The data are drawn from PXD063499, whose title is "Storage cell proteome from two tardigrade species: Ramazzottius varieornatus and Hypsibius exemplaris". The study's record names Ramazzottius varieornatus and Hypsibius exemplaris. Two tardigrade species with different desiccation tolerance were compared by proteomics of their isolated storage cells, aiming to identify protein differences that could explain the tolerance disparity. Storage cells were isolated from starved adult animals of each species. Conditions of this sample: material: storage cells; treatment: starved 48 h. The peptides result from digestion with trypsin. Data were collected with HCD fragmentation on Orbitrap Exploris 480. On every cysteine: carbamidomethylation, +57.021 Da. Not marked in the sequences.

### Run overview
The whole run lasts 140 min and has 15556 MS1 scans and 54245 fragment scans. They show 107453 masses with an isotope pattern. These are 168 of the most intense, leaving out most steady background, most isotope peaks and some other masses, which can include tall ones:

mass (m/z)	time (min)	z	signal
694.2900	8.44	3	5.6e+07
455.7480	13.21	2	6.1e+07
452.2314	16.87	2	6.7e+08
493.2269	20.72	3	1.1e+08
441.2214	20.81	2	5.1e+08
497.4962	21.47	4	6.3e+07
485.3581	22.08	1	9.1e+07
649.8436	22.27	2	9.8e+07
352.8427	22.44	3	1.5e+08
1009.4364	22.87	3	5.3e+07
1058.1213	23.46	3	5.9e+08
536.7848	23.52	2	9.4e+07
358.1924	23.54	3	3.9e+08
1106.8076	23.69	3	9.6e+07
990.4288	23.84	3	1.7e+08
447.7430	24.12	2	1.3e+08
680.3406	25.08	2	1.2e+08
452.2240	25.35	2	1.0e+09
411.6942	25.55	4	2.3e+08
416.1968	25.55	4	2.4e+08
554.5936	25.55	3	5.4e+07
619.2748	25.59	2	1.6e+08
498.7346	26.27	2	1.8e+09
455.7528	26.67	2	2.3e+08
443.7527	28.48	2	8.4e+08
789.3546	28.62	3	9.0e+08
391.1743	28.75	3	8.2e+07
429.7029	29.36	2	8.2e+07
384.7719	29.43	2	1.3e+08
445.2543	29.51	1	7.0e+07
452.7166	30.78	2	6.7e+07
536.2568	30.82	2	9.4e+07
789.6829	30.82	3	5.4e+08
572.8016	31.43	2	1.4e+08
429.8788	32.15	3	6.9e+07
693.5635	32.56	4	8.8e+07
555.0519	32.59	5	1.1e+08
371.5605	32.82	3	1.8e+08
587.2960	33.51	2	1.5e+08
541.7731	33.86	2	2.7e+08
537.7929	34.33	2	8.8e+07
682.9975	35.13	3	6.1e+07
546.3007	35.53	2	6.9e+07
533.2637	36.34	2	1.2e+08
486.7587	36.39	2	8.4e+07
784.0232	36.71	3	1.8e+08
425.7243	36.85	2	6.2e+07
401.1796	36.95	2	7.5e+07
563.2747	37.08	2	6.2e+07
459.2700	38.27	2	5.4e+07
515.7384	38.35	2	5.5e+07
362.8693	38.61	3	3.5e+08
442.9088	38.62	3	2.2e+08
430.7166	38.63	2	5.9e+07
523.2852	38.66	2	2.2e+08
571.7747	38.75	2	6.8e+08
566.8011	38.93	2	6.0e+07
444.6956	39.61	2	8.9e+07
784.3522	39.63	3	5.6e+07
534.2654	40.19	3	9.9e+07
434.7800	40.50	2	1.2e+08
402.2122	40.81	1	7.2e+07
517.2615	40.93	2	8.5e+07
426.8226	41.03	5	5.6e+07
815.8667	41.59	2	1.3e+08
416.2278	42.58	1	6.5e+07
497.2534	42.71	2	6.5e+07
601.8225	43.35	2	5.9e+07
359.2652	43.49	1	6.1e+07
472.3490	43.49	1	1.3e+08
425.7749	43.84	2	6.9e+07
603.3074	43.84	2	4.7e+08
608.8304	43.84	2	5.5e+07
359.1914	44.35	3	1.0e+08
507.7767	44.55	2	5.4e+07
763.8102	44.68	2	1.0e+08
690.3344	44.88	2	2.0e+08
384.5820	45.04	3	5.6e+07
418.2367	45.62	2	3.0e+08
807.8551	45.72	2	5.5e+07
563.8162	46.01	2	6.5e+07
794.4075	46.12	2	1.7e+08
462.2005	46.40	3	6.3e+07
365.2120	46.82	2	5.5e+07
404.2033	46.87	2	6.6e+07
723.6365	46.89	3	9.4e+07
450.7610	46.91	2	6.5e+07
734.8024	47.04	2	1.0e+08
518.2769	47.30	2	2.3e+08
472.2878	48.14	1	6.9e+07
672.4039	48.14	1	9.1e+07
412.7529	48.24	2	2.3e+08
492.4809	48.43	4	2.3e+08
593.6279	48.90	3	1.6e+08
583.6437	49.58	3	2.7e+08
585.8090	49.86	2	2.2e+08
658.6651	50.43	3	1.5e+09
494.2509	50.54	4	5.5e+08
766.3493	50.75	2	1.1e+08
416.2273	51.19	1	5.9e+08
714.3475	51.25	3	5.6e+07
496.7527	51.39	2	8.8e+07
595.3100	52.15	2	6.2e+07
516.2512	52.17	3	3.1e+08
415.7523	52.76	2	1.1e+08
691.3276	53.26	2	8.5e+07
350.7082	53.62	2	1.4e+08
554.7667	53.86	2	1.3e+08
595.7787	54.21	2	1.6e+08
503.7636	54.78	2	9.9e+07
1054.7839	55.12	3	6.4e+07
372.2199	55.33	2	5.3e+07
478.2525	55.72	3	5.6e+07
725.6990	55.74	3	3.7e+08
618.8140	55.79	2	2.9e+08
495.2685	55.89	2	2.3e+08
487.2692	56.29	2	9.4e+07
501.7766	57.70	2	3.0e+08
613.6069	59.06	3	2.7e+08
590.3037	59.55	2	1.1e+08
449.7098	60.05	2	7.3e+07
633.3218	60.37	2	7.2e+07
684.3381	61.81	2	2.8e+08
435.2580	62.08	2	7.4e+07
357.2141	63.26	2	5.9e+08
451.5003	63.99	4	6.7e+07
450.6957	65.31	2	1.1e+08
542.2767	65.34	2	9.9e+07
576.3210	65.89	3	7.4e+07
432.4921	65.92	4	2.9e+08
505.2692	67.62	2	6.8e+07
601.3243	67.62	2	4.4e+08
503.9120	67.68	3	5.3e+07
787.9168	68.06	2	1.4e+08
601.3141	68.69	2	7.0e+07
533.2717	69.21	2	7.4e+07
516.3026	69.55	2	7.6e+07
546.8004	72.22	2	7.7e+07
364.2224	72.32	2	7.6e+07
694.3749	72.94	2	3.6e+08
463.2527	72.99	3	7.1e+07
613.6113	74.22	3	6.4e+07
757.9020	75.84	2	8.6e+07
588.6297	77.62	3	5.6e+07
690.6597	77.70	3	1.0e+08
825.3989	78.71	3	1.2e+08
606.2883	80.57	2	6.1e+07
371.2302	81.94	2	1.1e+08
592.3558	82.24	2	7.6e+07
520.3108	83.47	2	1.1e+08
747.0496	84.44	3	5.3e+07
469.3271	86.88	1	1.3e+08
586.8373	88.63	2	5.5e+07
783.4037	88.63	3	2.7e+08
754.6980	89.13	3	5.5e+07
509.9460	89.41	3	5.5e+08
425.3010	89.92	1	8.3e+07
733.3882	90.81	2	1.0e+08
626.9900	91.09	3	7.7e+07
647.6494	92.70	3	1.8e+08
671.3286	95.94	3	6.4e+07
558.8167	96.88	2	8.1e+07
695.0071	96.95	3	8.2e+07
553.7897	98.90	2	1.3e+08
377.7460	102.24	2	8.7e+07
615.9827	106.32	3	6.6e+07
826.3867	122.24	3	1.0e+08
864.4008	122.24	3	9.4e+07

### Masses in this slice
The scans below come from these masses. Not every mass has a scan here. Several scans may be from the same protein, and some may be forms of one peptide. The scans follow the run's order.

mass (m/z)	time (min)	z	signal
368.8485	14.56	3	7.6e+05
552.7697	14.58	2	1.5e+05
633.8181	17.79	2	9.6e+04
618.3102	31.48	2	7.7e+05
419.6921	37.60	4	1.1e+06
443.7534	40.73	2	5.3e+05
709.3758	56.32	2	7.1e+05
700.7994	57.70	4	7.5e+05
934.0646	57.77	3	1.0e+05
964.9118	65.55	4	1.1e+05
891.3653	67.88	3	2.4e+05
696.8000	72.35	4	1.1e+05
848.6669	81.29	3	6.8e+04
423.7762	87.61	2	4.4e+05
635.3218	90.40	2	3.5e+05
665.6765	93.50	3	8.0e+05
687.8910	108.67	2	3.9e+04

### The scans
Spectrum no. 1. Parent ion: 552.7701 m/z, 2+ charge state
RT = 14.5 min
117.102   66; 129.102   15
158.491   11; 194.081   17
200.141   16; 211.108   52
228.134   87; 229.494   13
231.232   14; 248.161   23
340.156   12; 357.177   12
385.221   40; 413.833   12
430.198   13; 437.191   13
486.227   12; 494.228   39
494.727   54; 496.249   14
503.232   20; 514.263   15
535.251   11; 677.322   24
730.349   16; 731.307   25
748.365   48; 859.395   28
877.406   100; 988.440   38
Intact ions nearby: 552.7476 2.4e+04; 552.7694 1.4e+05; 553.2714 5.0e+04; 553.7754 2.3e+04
Peptide call: VQEAYEHTK
Chance of being right: 99%
Fragment matches: 877.406 y7, 228.134 b2, 494.727 y8-NH3(2+), 211.108 b2-NH3, 748.365 y6, 385.221 y3, 494.228 y8-H2O(2+), 988.440 y8-NH3, 859.395 y7-H2O, 677.322 y5, 248.161 y2, 503.232 y8(2+), 200.141 a2, 730.349 y6-H2O, 129.102 y1-H2O, 514.263 y4, 496.249 y4-H2O, 430.198 y7-H2O(2+), 357.177 b3

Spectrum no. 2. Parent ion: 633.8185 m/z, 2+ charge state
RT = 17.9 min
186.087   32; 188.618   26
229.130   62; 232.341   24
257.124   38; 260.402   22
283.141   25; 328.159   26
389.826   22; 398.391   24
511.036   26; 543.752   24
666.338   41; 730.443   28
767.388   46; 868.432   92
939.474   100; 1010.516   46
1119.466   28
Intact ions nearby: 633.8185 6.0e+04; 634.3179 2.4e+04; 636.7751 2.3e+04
Peptide call: GGAAAATTTTTTSR
Chance of being right: 90%
Fragment matches: 939.474 y9, 868.432 y8, 229.130 a4, 767.388 y7, 1010.516 y10, 666.338 y6, 257.124 b4, 186.087 b3, 328.159 b5

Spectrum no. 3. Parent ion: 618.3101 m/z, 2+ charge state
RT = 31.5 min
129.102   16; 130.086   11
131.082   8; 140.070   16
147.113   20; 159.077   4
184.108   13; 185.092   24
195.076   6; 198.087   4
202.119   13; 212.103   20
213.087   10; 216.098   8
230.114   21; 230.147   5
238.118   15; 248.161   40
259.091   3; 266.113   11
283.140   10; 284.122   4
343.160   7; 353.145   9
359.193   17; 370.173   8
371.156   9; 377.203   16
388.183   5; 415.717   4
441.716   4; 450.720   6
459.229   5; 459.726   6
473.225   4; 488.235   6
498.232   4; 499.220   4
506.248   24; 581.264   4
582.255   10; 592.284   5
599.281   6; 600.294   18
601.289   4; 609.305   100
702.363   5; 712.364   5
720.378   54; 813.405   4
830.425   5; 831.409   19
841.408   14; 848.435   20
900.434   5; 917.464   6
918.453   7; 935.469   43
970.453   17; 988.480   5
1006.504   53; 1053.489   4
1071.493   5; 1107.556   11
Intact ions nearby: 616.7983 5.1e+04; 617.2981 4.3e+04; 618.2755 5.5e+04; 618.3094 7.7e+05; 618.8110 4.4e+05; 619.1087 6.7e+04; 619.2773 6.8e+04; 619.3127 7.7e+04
Peptide call: QTASQTLEETK
Chance of being right: 99%
Fragment matches: 609.305 p-H2O(2+), 720.378 y6, 1006.504 y9, 935.469 y8, 248.161 y2, 506.248 y4, 230.114 b2, 848.435 y7, 212.103 b2-H2O, 147.113 y1, 831.409 y7-NH3, 970.453 b9-H2O, 359.193 y3-H2O, 377.203 y3, 129.102 y1-H2O, 841.408 b8-H2O, 202.119 a2, 130.086 y1-NH3, 1107.556 y10, 213.087 b2-NH3, 283.140 b3-H2O, 371.156 b4-NH3, 131.082 int. AS-CO, 370.173 b4-H2O, 216.098 int. SQ, 599.281 b6-H2O, 459.726 y8-NH3(2+), 917.464 y8-H2O, 488.235 y4-H2O, 459.229 y8-H2O(2+), 712.364 b7-H2O, 388.183 b4, 702.363 y6-H2O, 1071.493 b10-H2O, 830.425 y7-H2O, 230.147 y2-H2O, 284.122 b3-NH3, 499.220 b5-NH3, 498.232 b5-H2O, 198.087 int. SQ-H2O, 415.717 y7-H2O(2+), 159.077 int. AS, 473.225 int. TLEE, 259.091 int. EE

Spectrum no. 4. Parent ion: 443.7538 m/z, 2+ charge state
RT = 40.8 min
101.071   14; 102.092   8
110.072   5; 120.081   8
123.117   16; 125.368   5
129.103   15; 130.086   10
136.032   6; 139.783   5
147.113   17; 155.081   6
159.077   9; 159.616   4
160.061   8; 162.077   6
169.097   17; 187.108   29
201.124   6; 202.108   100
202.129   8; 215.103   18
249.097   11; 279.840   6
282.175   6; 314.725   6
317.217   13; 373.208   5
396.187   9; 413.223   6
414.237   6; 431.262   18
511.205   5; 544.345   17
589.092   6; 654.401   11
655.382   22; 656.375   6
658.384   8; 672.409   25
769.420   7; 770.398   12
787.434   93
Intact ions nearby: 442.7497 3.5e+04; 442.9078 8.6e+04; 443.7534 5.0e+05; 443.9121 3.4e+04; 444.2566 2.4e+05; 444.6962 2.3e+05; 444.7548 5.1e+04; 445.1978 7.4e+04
Peptide call: VDQLNGLK
Chance of being right: 98%
Fragment matches: 787.434 y7, 187.108 a2, 672.409 y6, 655.382 y6-NH3, 431.262 y4, 215.103 b2, 147.113 y1, 544.345 y5, 129.103 y1-H2O, 101.071 Imm-Q, 317.217 y3, 770.398 y7-NH3, 130.086 y1-NH3, 769.420 y7-H2O, 414.237 y4-NH3

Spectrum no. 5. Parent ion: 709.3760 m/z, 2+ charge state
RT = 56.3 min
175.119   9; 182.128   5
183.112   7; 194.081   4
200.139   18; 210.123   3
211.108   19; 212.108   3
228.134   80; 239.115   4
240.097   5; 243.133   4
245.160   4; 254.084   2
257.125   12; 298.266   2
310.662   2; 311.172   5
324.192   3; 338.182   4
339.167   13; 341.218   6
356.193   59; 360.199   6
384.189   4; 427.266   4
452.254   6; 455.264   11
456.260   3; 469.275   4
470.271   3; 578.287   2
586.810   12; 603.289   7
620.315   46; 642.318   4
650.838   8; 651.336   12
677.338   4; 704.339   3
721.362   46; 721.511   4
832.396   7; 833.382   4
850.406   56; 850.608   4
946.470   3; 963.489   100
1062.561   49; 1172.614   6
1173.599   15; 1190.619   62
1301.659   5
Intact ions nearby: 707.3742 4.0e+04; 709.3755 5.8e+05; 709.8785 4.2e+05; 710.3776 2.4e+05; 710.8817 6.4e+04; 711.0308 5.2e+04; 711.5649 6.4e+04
Peptide call: VQQVLETPYGQR
Chance of being right: 99%
Fragment matches: 963.489 y8, 228.134 b2, 1190.619 y10, 356.193 b3, 850.406 y7, 1062.561 y9, 620.315 y5, 721.362 y6, 211.108 b2-NH3, 200.139 a2, 1173.599 y10-NH3, 339.167 b3-NH3, 651.336 y11-H2O(2+) isotope, 586.810 y10-H2O(2+), 257.125 int. QQ, 455.264 b4, 175.119 y1, 650.838 y11-H2O(2+), 832.396 y7-H2O, 603.289 y5-NH3, 1172.614 y10-H2O, 341.218 int. QVL, 360.199 y3, 1301.659 y11-NH3, 427.266 a4, 338.182 b3-H2O, 833.382 y7-NH3, 243.133 int. LE, 469.275 int. QQVL, 946.470 y8-NH3, 210.123 b2-H2O, 704.339 y6-NH3

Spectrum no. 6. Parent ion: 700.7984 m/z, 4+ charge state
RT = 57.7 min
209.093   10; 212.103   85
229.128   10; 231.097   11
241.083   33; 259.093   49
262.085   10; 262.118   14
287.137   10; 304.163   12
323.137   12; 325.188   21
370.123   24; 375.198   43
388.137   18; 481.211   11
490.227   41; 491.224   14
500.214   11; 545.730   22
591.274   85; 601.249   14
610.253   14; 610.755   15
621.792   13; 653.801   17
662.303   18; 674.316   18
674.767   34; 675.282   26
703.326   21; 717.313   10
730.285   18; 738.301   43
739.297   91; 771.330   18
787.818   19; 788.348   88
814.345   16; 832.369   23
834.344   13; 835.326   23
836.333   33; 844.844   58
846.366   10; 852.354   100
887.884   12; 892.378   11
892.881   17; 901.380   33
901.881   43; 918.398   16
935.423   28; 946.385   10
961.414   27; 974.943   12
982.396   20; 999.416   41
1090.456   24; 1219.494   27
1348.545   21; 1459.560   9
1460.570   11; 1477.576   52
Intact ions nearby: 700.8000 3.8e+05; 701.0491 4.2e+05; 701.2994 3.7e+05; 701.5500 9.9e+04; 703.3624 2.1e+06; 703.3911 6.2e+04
Peptide call: KKTDDDEEEEEEPNLFNM(ox)TDAER
Chance of being right: 99%
Fragment matches: 852.354 y7, 739.297 b12(2+), 788.348 y7-CH4SO, 212.103 int. PN, 591.274 y5, 844.844 b14(2+), 1477.576 b12, 259.093 int. EE, 738.301 y6, 375.198 y3, 901.881 b15(2+) isotope, 999.416 y8, 490.227 y4, 674.767 b11(2+), 836.333 b14-NH3(2+), 241.083 int. EE-H2O, 901.380 b15(2+), 935.423 y8-CH4SO, 961.414 b8, 1219.494 b10, 370.123 int. EEE-H2O, 1090.456 b9, 835.326 y7-NH3, 832.369 b7, 545.730 b9(2+), 325.188 int. PNL, 703.326 b6, 1348.545 b11, 982.396 y8-NH3, 787.818 b13(2+), 388.137 int. EEE, 662.303 y11(2+), 730.285 b12-H2O(2+), 892.881 b15-NH3(2+), 653.801 y11-NH3(2+), 814.345 b7-H2O, 610.755 b10(2+) isotope, 262.118 int. FN, 610.253 b10(2+), 601.249 b15(3+), 834.344 y7-H2O, 304.163 y2, 231.097 int. EE-CO, 500.214 y8(2+), 1460.570 b12-NH3, 481.211 b8(2+), 892.378 b15-H2O(2+), 262.085 int. NM(ox), 287.137 y2-NH3, 1459.560 b12-H2O

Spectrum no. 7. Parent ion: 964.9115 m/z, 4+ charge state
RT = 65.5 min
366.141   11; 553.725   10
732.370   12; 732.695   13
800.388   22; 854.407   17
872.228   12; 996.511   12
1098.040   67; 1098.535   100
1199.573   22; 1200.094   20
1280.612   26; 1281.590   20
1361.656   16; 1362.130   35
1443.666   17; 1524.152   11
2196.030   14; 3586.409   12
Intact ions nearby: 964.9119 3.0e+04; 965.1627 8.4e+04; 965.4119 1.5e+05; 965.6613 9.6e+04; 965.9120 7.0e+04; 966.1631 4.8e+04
Peptide call: none found

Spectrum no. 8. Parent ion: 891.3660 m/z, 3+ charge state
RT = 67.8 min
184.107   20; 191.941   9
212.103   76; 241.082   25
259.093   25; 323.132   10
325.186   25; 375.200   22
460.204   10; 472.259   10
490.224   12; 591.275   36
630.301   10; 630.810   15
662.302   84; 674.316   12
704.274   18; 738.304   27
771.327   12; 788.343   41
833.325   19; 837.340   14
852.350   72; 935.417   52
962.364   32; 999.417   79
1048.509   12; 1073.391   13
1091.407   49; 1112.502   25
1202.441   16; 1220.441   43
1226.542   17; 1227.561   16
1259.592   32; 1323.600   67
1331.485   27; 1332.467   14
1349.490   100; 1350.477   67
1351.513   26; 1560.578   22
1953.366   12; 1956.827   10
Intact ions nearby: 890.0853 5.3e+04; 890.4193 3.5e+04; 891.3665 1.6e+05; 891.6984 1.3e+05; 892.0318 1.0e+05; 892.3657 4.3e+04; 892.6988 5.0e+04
Against scan 6, this peptide measures about 128.09 Da lighter. Recurring here: that scan's y3, y4, y5, y6, y7, y8 and y11(2+). Moved by the same mass: that scan's b7 to 704.274 (b6 here), b8 to 833.325 (b7 here), b9 to 962.364 (b8 here), b10 to 1091.407 (b9 here), b11 to 1220.441 (b10 here).
Peptide call: KTDDDEEEEEEPNLFNM(ox)TDAER
Chance of being right: 99%
Fragment matches: 1349.490 b11, 662.302 y11(2+), 999.417 y8, 212.103 int. PN, 852.350 y7, 1323.600 y11, 935.417 y8-CH4SO, 1091.407 b9, 1220.441 b10, 591.275 y5, 962.364 b8, 1331.485 b11-H2O, 738.304 y6, 259.093 int. EE, 1112.502 y9, 241.082 int. EE-H2O, 325.186 int. PNL, 1560.578 b13, 375.200 y3, 184.107 int. PN-CO, 833.325 b7, 704.274 b6, 1226.542 y10, 1202.441 b10-H2O, 837.340 b14(2+), 1332.467 b11-NH3, 1073.391 b9-H2O, 1048.509 y9-CH4SO, 490.224 y4, 630.301 y11-CH4SO(2+), 460.204 b4

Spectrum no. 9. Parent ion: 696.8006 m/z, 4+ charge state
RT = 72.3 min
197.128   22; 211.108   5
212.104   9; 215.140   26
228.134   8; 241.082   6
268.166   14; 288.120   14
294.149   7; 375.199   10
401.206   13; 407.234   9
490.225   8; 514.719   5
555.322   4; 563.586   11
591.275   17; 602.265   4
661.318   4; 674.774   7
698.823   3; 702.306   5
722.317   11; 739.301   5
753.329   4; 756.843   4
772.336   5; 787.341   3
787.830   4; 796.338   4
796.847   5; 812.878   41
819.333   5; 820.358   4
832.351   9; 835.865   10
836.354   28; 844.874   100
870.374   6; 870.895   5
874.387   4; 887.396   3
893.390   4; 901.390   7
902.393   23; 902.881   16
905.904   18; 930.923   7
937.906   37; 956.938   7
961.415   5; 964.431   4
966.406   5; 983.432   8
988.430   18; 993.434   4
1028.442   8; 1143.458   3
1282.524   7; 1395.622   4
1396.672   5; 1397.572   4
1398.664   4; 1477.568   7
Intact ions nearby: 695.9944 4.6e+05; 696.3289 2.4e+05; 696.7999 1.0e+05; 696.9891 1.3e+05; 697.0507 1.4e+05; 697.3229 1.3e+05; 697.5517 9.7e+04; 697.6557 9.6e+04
Relative to scan 6, the neutral mass is about 15.99 Da lighter. The peaks in common include scan 6's b11(2+), b12, b12(2+), b13(2+), b15(2+), y3, y4 and y5. Moved by the same mass: that scan's y6 to 722.317, y7 to 836.354, y8 to 983.432.
Peptide call: KKTDDDEEEEEEPNLFNMTDAER
Chance of being right: 90%
Fragment matches: 836.354 y7, 591.275 y5, 722.317 y6, 375.199 y3, 983.432 y8, 228.134 b4-H2O(2+), 490.225 y4, 901.390 b15(2+), 1477.568 b12, 674.774 b11(2+), 961.415 b8, 819.333 y7-NH3, 966.406 y8-NH3, 739.301 b12(2+), 787.830 b13(2+)

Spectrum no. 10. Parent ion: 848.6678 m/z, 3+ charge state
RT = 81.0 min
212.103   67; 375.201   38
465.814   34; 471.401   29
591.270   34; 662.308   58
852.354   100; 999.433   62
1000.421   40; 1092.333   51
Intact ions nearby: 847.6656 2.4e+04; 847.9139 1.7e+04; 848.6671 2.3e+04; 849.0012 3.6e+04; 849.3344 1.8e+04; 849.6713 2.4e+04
Relative to scan 8, this peptide measures about 128.09 Da lighter. The peaks in common include that scan's y3, y5, y7, y8 and y11(2+). Shifted by that mass: scan 8's b10 to 1092.333 (b9 here).
Peptide call: TDDDEEEEEEPNLFNM(ox)TDAER
Chance of being right: 90%
Fragment matches: 852.354 y7, 212.103 int. PN, 999.433 y8, 662.308 y11(2+), 1092.333 b9, 375.201 y3, 591.270 y5

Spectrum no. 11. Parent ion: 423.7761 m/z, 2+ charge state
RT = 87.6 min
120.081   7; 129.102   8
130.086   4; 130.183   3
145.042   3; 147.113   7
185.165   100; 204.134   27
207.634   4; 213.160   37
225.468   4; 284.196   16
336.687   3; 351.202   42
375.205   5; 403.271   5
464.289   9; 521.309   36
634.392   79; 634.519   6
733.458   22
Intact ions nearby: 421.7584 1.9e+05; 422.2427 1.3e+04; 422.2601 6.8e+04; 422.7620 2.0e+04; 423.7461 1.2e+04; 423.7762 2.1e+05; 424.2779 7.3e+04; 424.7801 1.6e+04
Peptide call: IVIGLFGK
Chance of being right: 99%
Fragment matches: 185.165 a2, 634.392 y6, 351.202 y3, 213.160 b2, 521.309 y5, 204.134 y2, 733.458 y7, 284.196 int. IGL, 464.289 y4, 129.102 y1-H2O, 120.081 Imm-F, 147.113 y1, 375.205 int. GLFG, 130.086 y1-NH3

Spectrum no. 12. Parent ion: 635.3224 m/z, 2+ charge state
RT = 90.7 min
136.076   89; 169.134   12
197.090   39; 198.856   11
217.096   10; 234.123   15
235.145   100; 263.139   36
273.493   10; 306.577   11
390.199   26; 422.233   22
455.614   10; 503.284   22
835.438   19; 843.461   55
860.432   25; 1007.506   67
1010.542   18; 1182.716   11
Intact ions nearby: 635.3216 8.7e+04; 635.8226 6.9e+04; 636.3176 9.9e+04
Peptide call: VYFDIEIGGEK
Chance of being right: 90%
Fragment matches: 235.145 a2, 136.076 Imm-Y, 1007.506 y9, 263.139 b2, 390.199 y4, 860.432 y8, 503.284 y5

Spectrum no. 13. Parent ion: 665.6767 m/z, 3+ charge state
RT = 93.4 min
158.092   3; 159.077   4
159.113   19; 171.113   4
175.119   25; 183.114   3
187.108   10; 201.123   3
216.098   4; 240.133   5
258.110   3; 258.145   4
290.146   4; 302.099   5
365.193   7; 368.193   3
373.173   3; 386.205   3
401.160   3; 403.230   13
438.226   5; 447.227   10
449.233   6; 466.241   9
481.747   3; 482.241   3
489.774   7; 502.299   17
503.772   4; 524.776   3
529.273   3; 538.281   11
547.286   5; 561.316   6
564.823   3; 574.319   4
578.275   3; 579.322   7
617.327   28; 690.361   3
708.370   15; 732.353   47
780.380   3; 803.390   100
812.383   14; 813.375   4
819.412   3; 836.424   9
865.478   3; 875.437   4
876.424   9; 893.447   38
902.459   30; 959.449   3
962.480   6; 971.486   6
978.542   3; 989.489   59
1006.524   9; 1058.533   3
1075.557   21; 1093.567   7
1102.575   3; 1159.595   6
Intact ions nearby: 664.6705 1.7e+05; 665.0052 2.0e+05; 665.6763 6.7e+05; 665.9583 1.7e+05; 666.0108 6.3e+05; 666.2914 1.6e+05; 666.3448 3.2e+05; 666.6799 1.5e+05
Peptide call: LNHTLEQGLSVADDVLDR
Chance of being right: 99%
Fragment matches: 803.390 y7, 989.489 y9, 732.353 y6, 893.447 b8, 902.459 y8, 617.327 y5, 175.119 y1, 1075.557 b10-H2O, 159.113 int. SV-CO, 502.299 y4, 708.370 b6, 403.230 y3, 538.281 b10-H2O(2+), 187.108 int. SV, 447.227 b8(2+), 1006.524 b9, 876.424 b8-NH3, 836.424 b7, 466.241 b4, 365.193 b3, 579.322 b5, 1093.567 b10, 1159.595 y11, 561.316 b5-H2O, 971.486 y9-H2O, 547.286 b10(2+), 240.133 int. GLS-H2O, 438.226 b8-H2O(2+), 302.099 int. ADD, 875.437 b8-H2O, 290.146 y2, 171.113 int. GL, 258.145 int. GLS, 503.772 b9(2+), 373.173 int. SVAD, 690.361 b6-H2O, 978.542 a9, 183.114 int. LS-H2O, 386.205 y3-NH3, 1102.575 y10, 158.092 y1-NH3, 201.123 int. LS, 258.110 int. EQ

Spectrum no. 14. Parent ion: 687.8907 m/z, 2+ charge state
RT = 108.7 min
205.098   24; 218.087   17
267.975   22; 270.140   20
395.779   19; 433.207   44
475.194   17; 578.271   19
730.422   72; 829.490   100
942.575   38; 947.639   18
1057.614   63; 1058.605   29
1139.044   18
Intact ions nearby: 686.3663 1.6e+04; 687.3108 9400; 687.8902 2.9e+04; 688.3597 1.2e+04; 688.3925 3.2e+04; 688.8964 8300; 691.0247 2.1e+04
Peptide call: FGLDIVSLNLQR
Chance of being right: 45%
Other possibilities: FGLDLVSLNIQR (45%)
The I/L forms fit the peaks equally well.
Fragment matches, assuming the first: 829.490 y7, 730.422 y6, 433.207 b4, 942.575 y8, 205.098 b2

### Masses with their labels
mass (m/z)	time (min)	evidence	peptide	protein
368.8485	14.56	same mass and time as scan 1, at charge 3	VQEAYEHTK	Perilipin (A0A1D1VBK7)
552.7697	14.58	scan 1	VQEAYEHTK	Perilipin (A0A1D1VBK7)
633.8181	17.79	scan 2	GGAAAATTTTTTSR	Perilipin (A0A1D1VBK7)
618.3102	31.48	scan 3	QTASQTLEETK	Perilipin (A0A1D1VBK7)
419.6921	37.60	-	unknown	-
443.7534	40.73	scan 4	VDQLNGLK	Perilipin (A0A1D1VBK7)
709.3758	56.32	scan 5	VQQVLETPYGQR	Perilipin (A0A1D1VBK7)
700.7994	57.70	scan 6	KKTDDDEEEEEEPNLFNM(ox)TDAER	Uncharacterized protein (A0A1D1VMH6)
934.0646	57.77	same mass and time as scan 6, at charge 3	KKTDDDEEEEEEPNLFNM(ox)TDAER	Uncharacterized protein (A0A1D1VMH6)
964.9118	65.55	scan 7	unknown	-
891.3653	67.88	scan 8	KTDDDEEEEEEPNLFNM(ox)TDAER	Uncharacterized protein (A0A1D1VMH6)
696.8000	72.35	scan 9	KKTDDDEEEEEEPNLFNMTDAER	Uncharacterized protein (A0A1D1VMH6)
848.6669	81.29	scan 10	TDDDEEEEEEPNLFNM(ox)TDAER	Uncharacterized protein (A0A1D1VMH6)
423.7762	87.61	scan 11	IVIGLFGK	Peptidyl-prolyl cis-trans isomerase (A0A1D1VGL3)
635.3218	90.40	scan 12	VYFDIEIGGEK	Peptidyl-prolyl cis-trans isomerase (A0A1D1VGL3)
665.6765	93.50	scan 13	LNHTLEQGLSVADDVLDR	Perilipin (A0A1D1VBK7)
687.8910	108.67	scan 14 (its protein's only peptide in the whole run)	FGLDIVSLNLQR (I or L uncertain)	Uncharacterized protein (A0A1D1UZD1) (rests on one peptide)

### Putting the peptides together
- Scans 1, 2, 3, 4, 5 and 13: 6 peptides of Perilipin (RvY_08741-1, A0A1D1VBK7). These scans cover residues 51-59, 144-151, 163-173, 180-209 and 375-388 of its 396 residues.
- Scans 6, 8, 9 and 10: 3 peptides of Uncharacterized protein (RvY_11007, A0A1D1VMH6). These scans cover residues 18-40 of its 67 residues.
- Scans 11 and 12: 2 peptides of Peptidyl-prolyl cis-trans isomerase (RvY_10964-1, A0A1D1VGL3). These scans cover residues 61-71 and 75-82 of its 242 residues.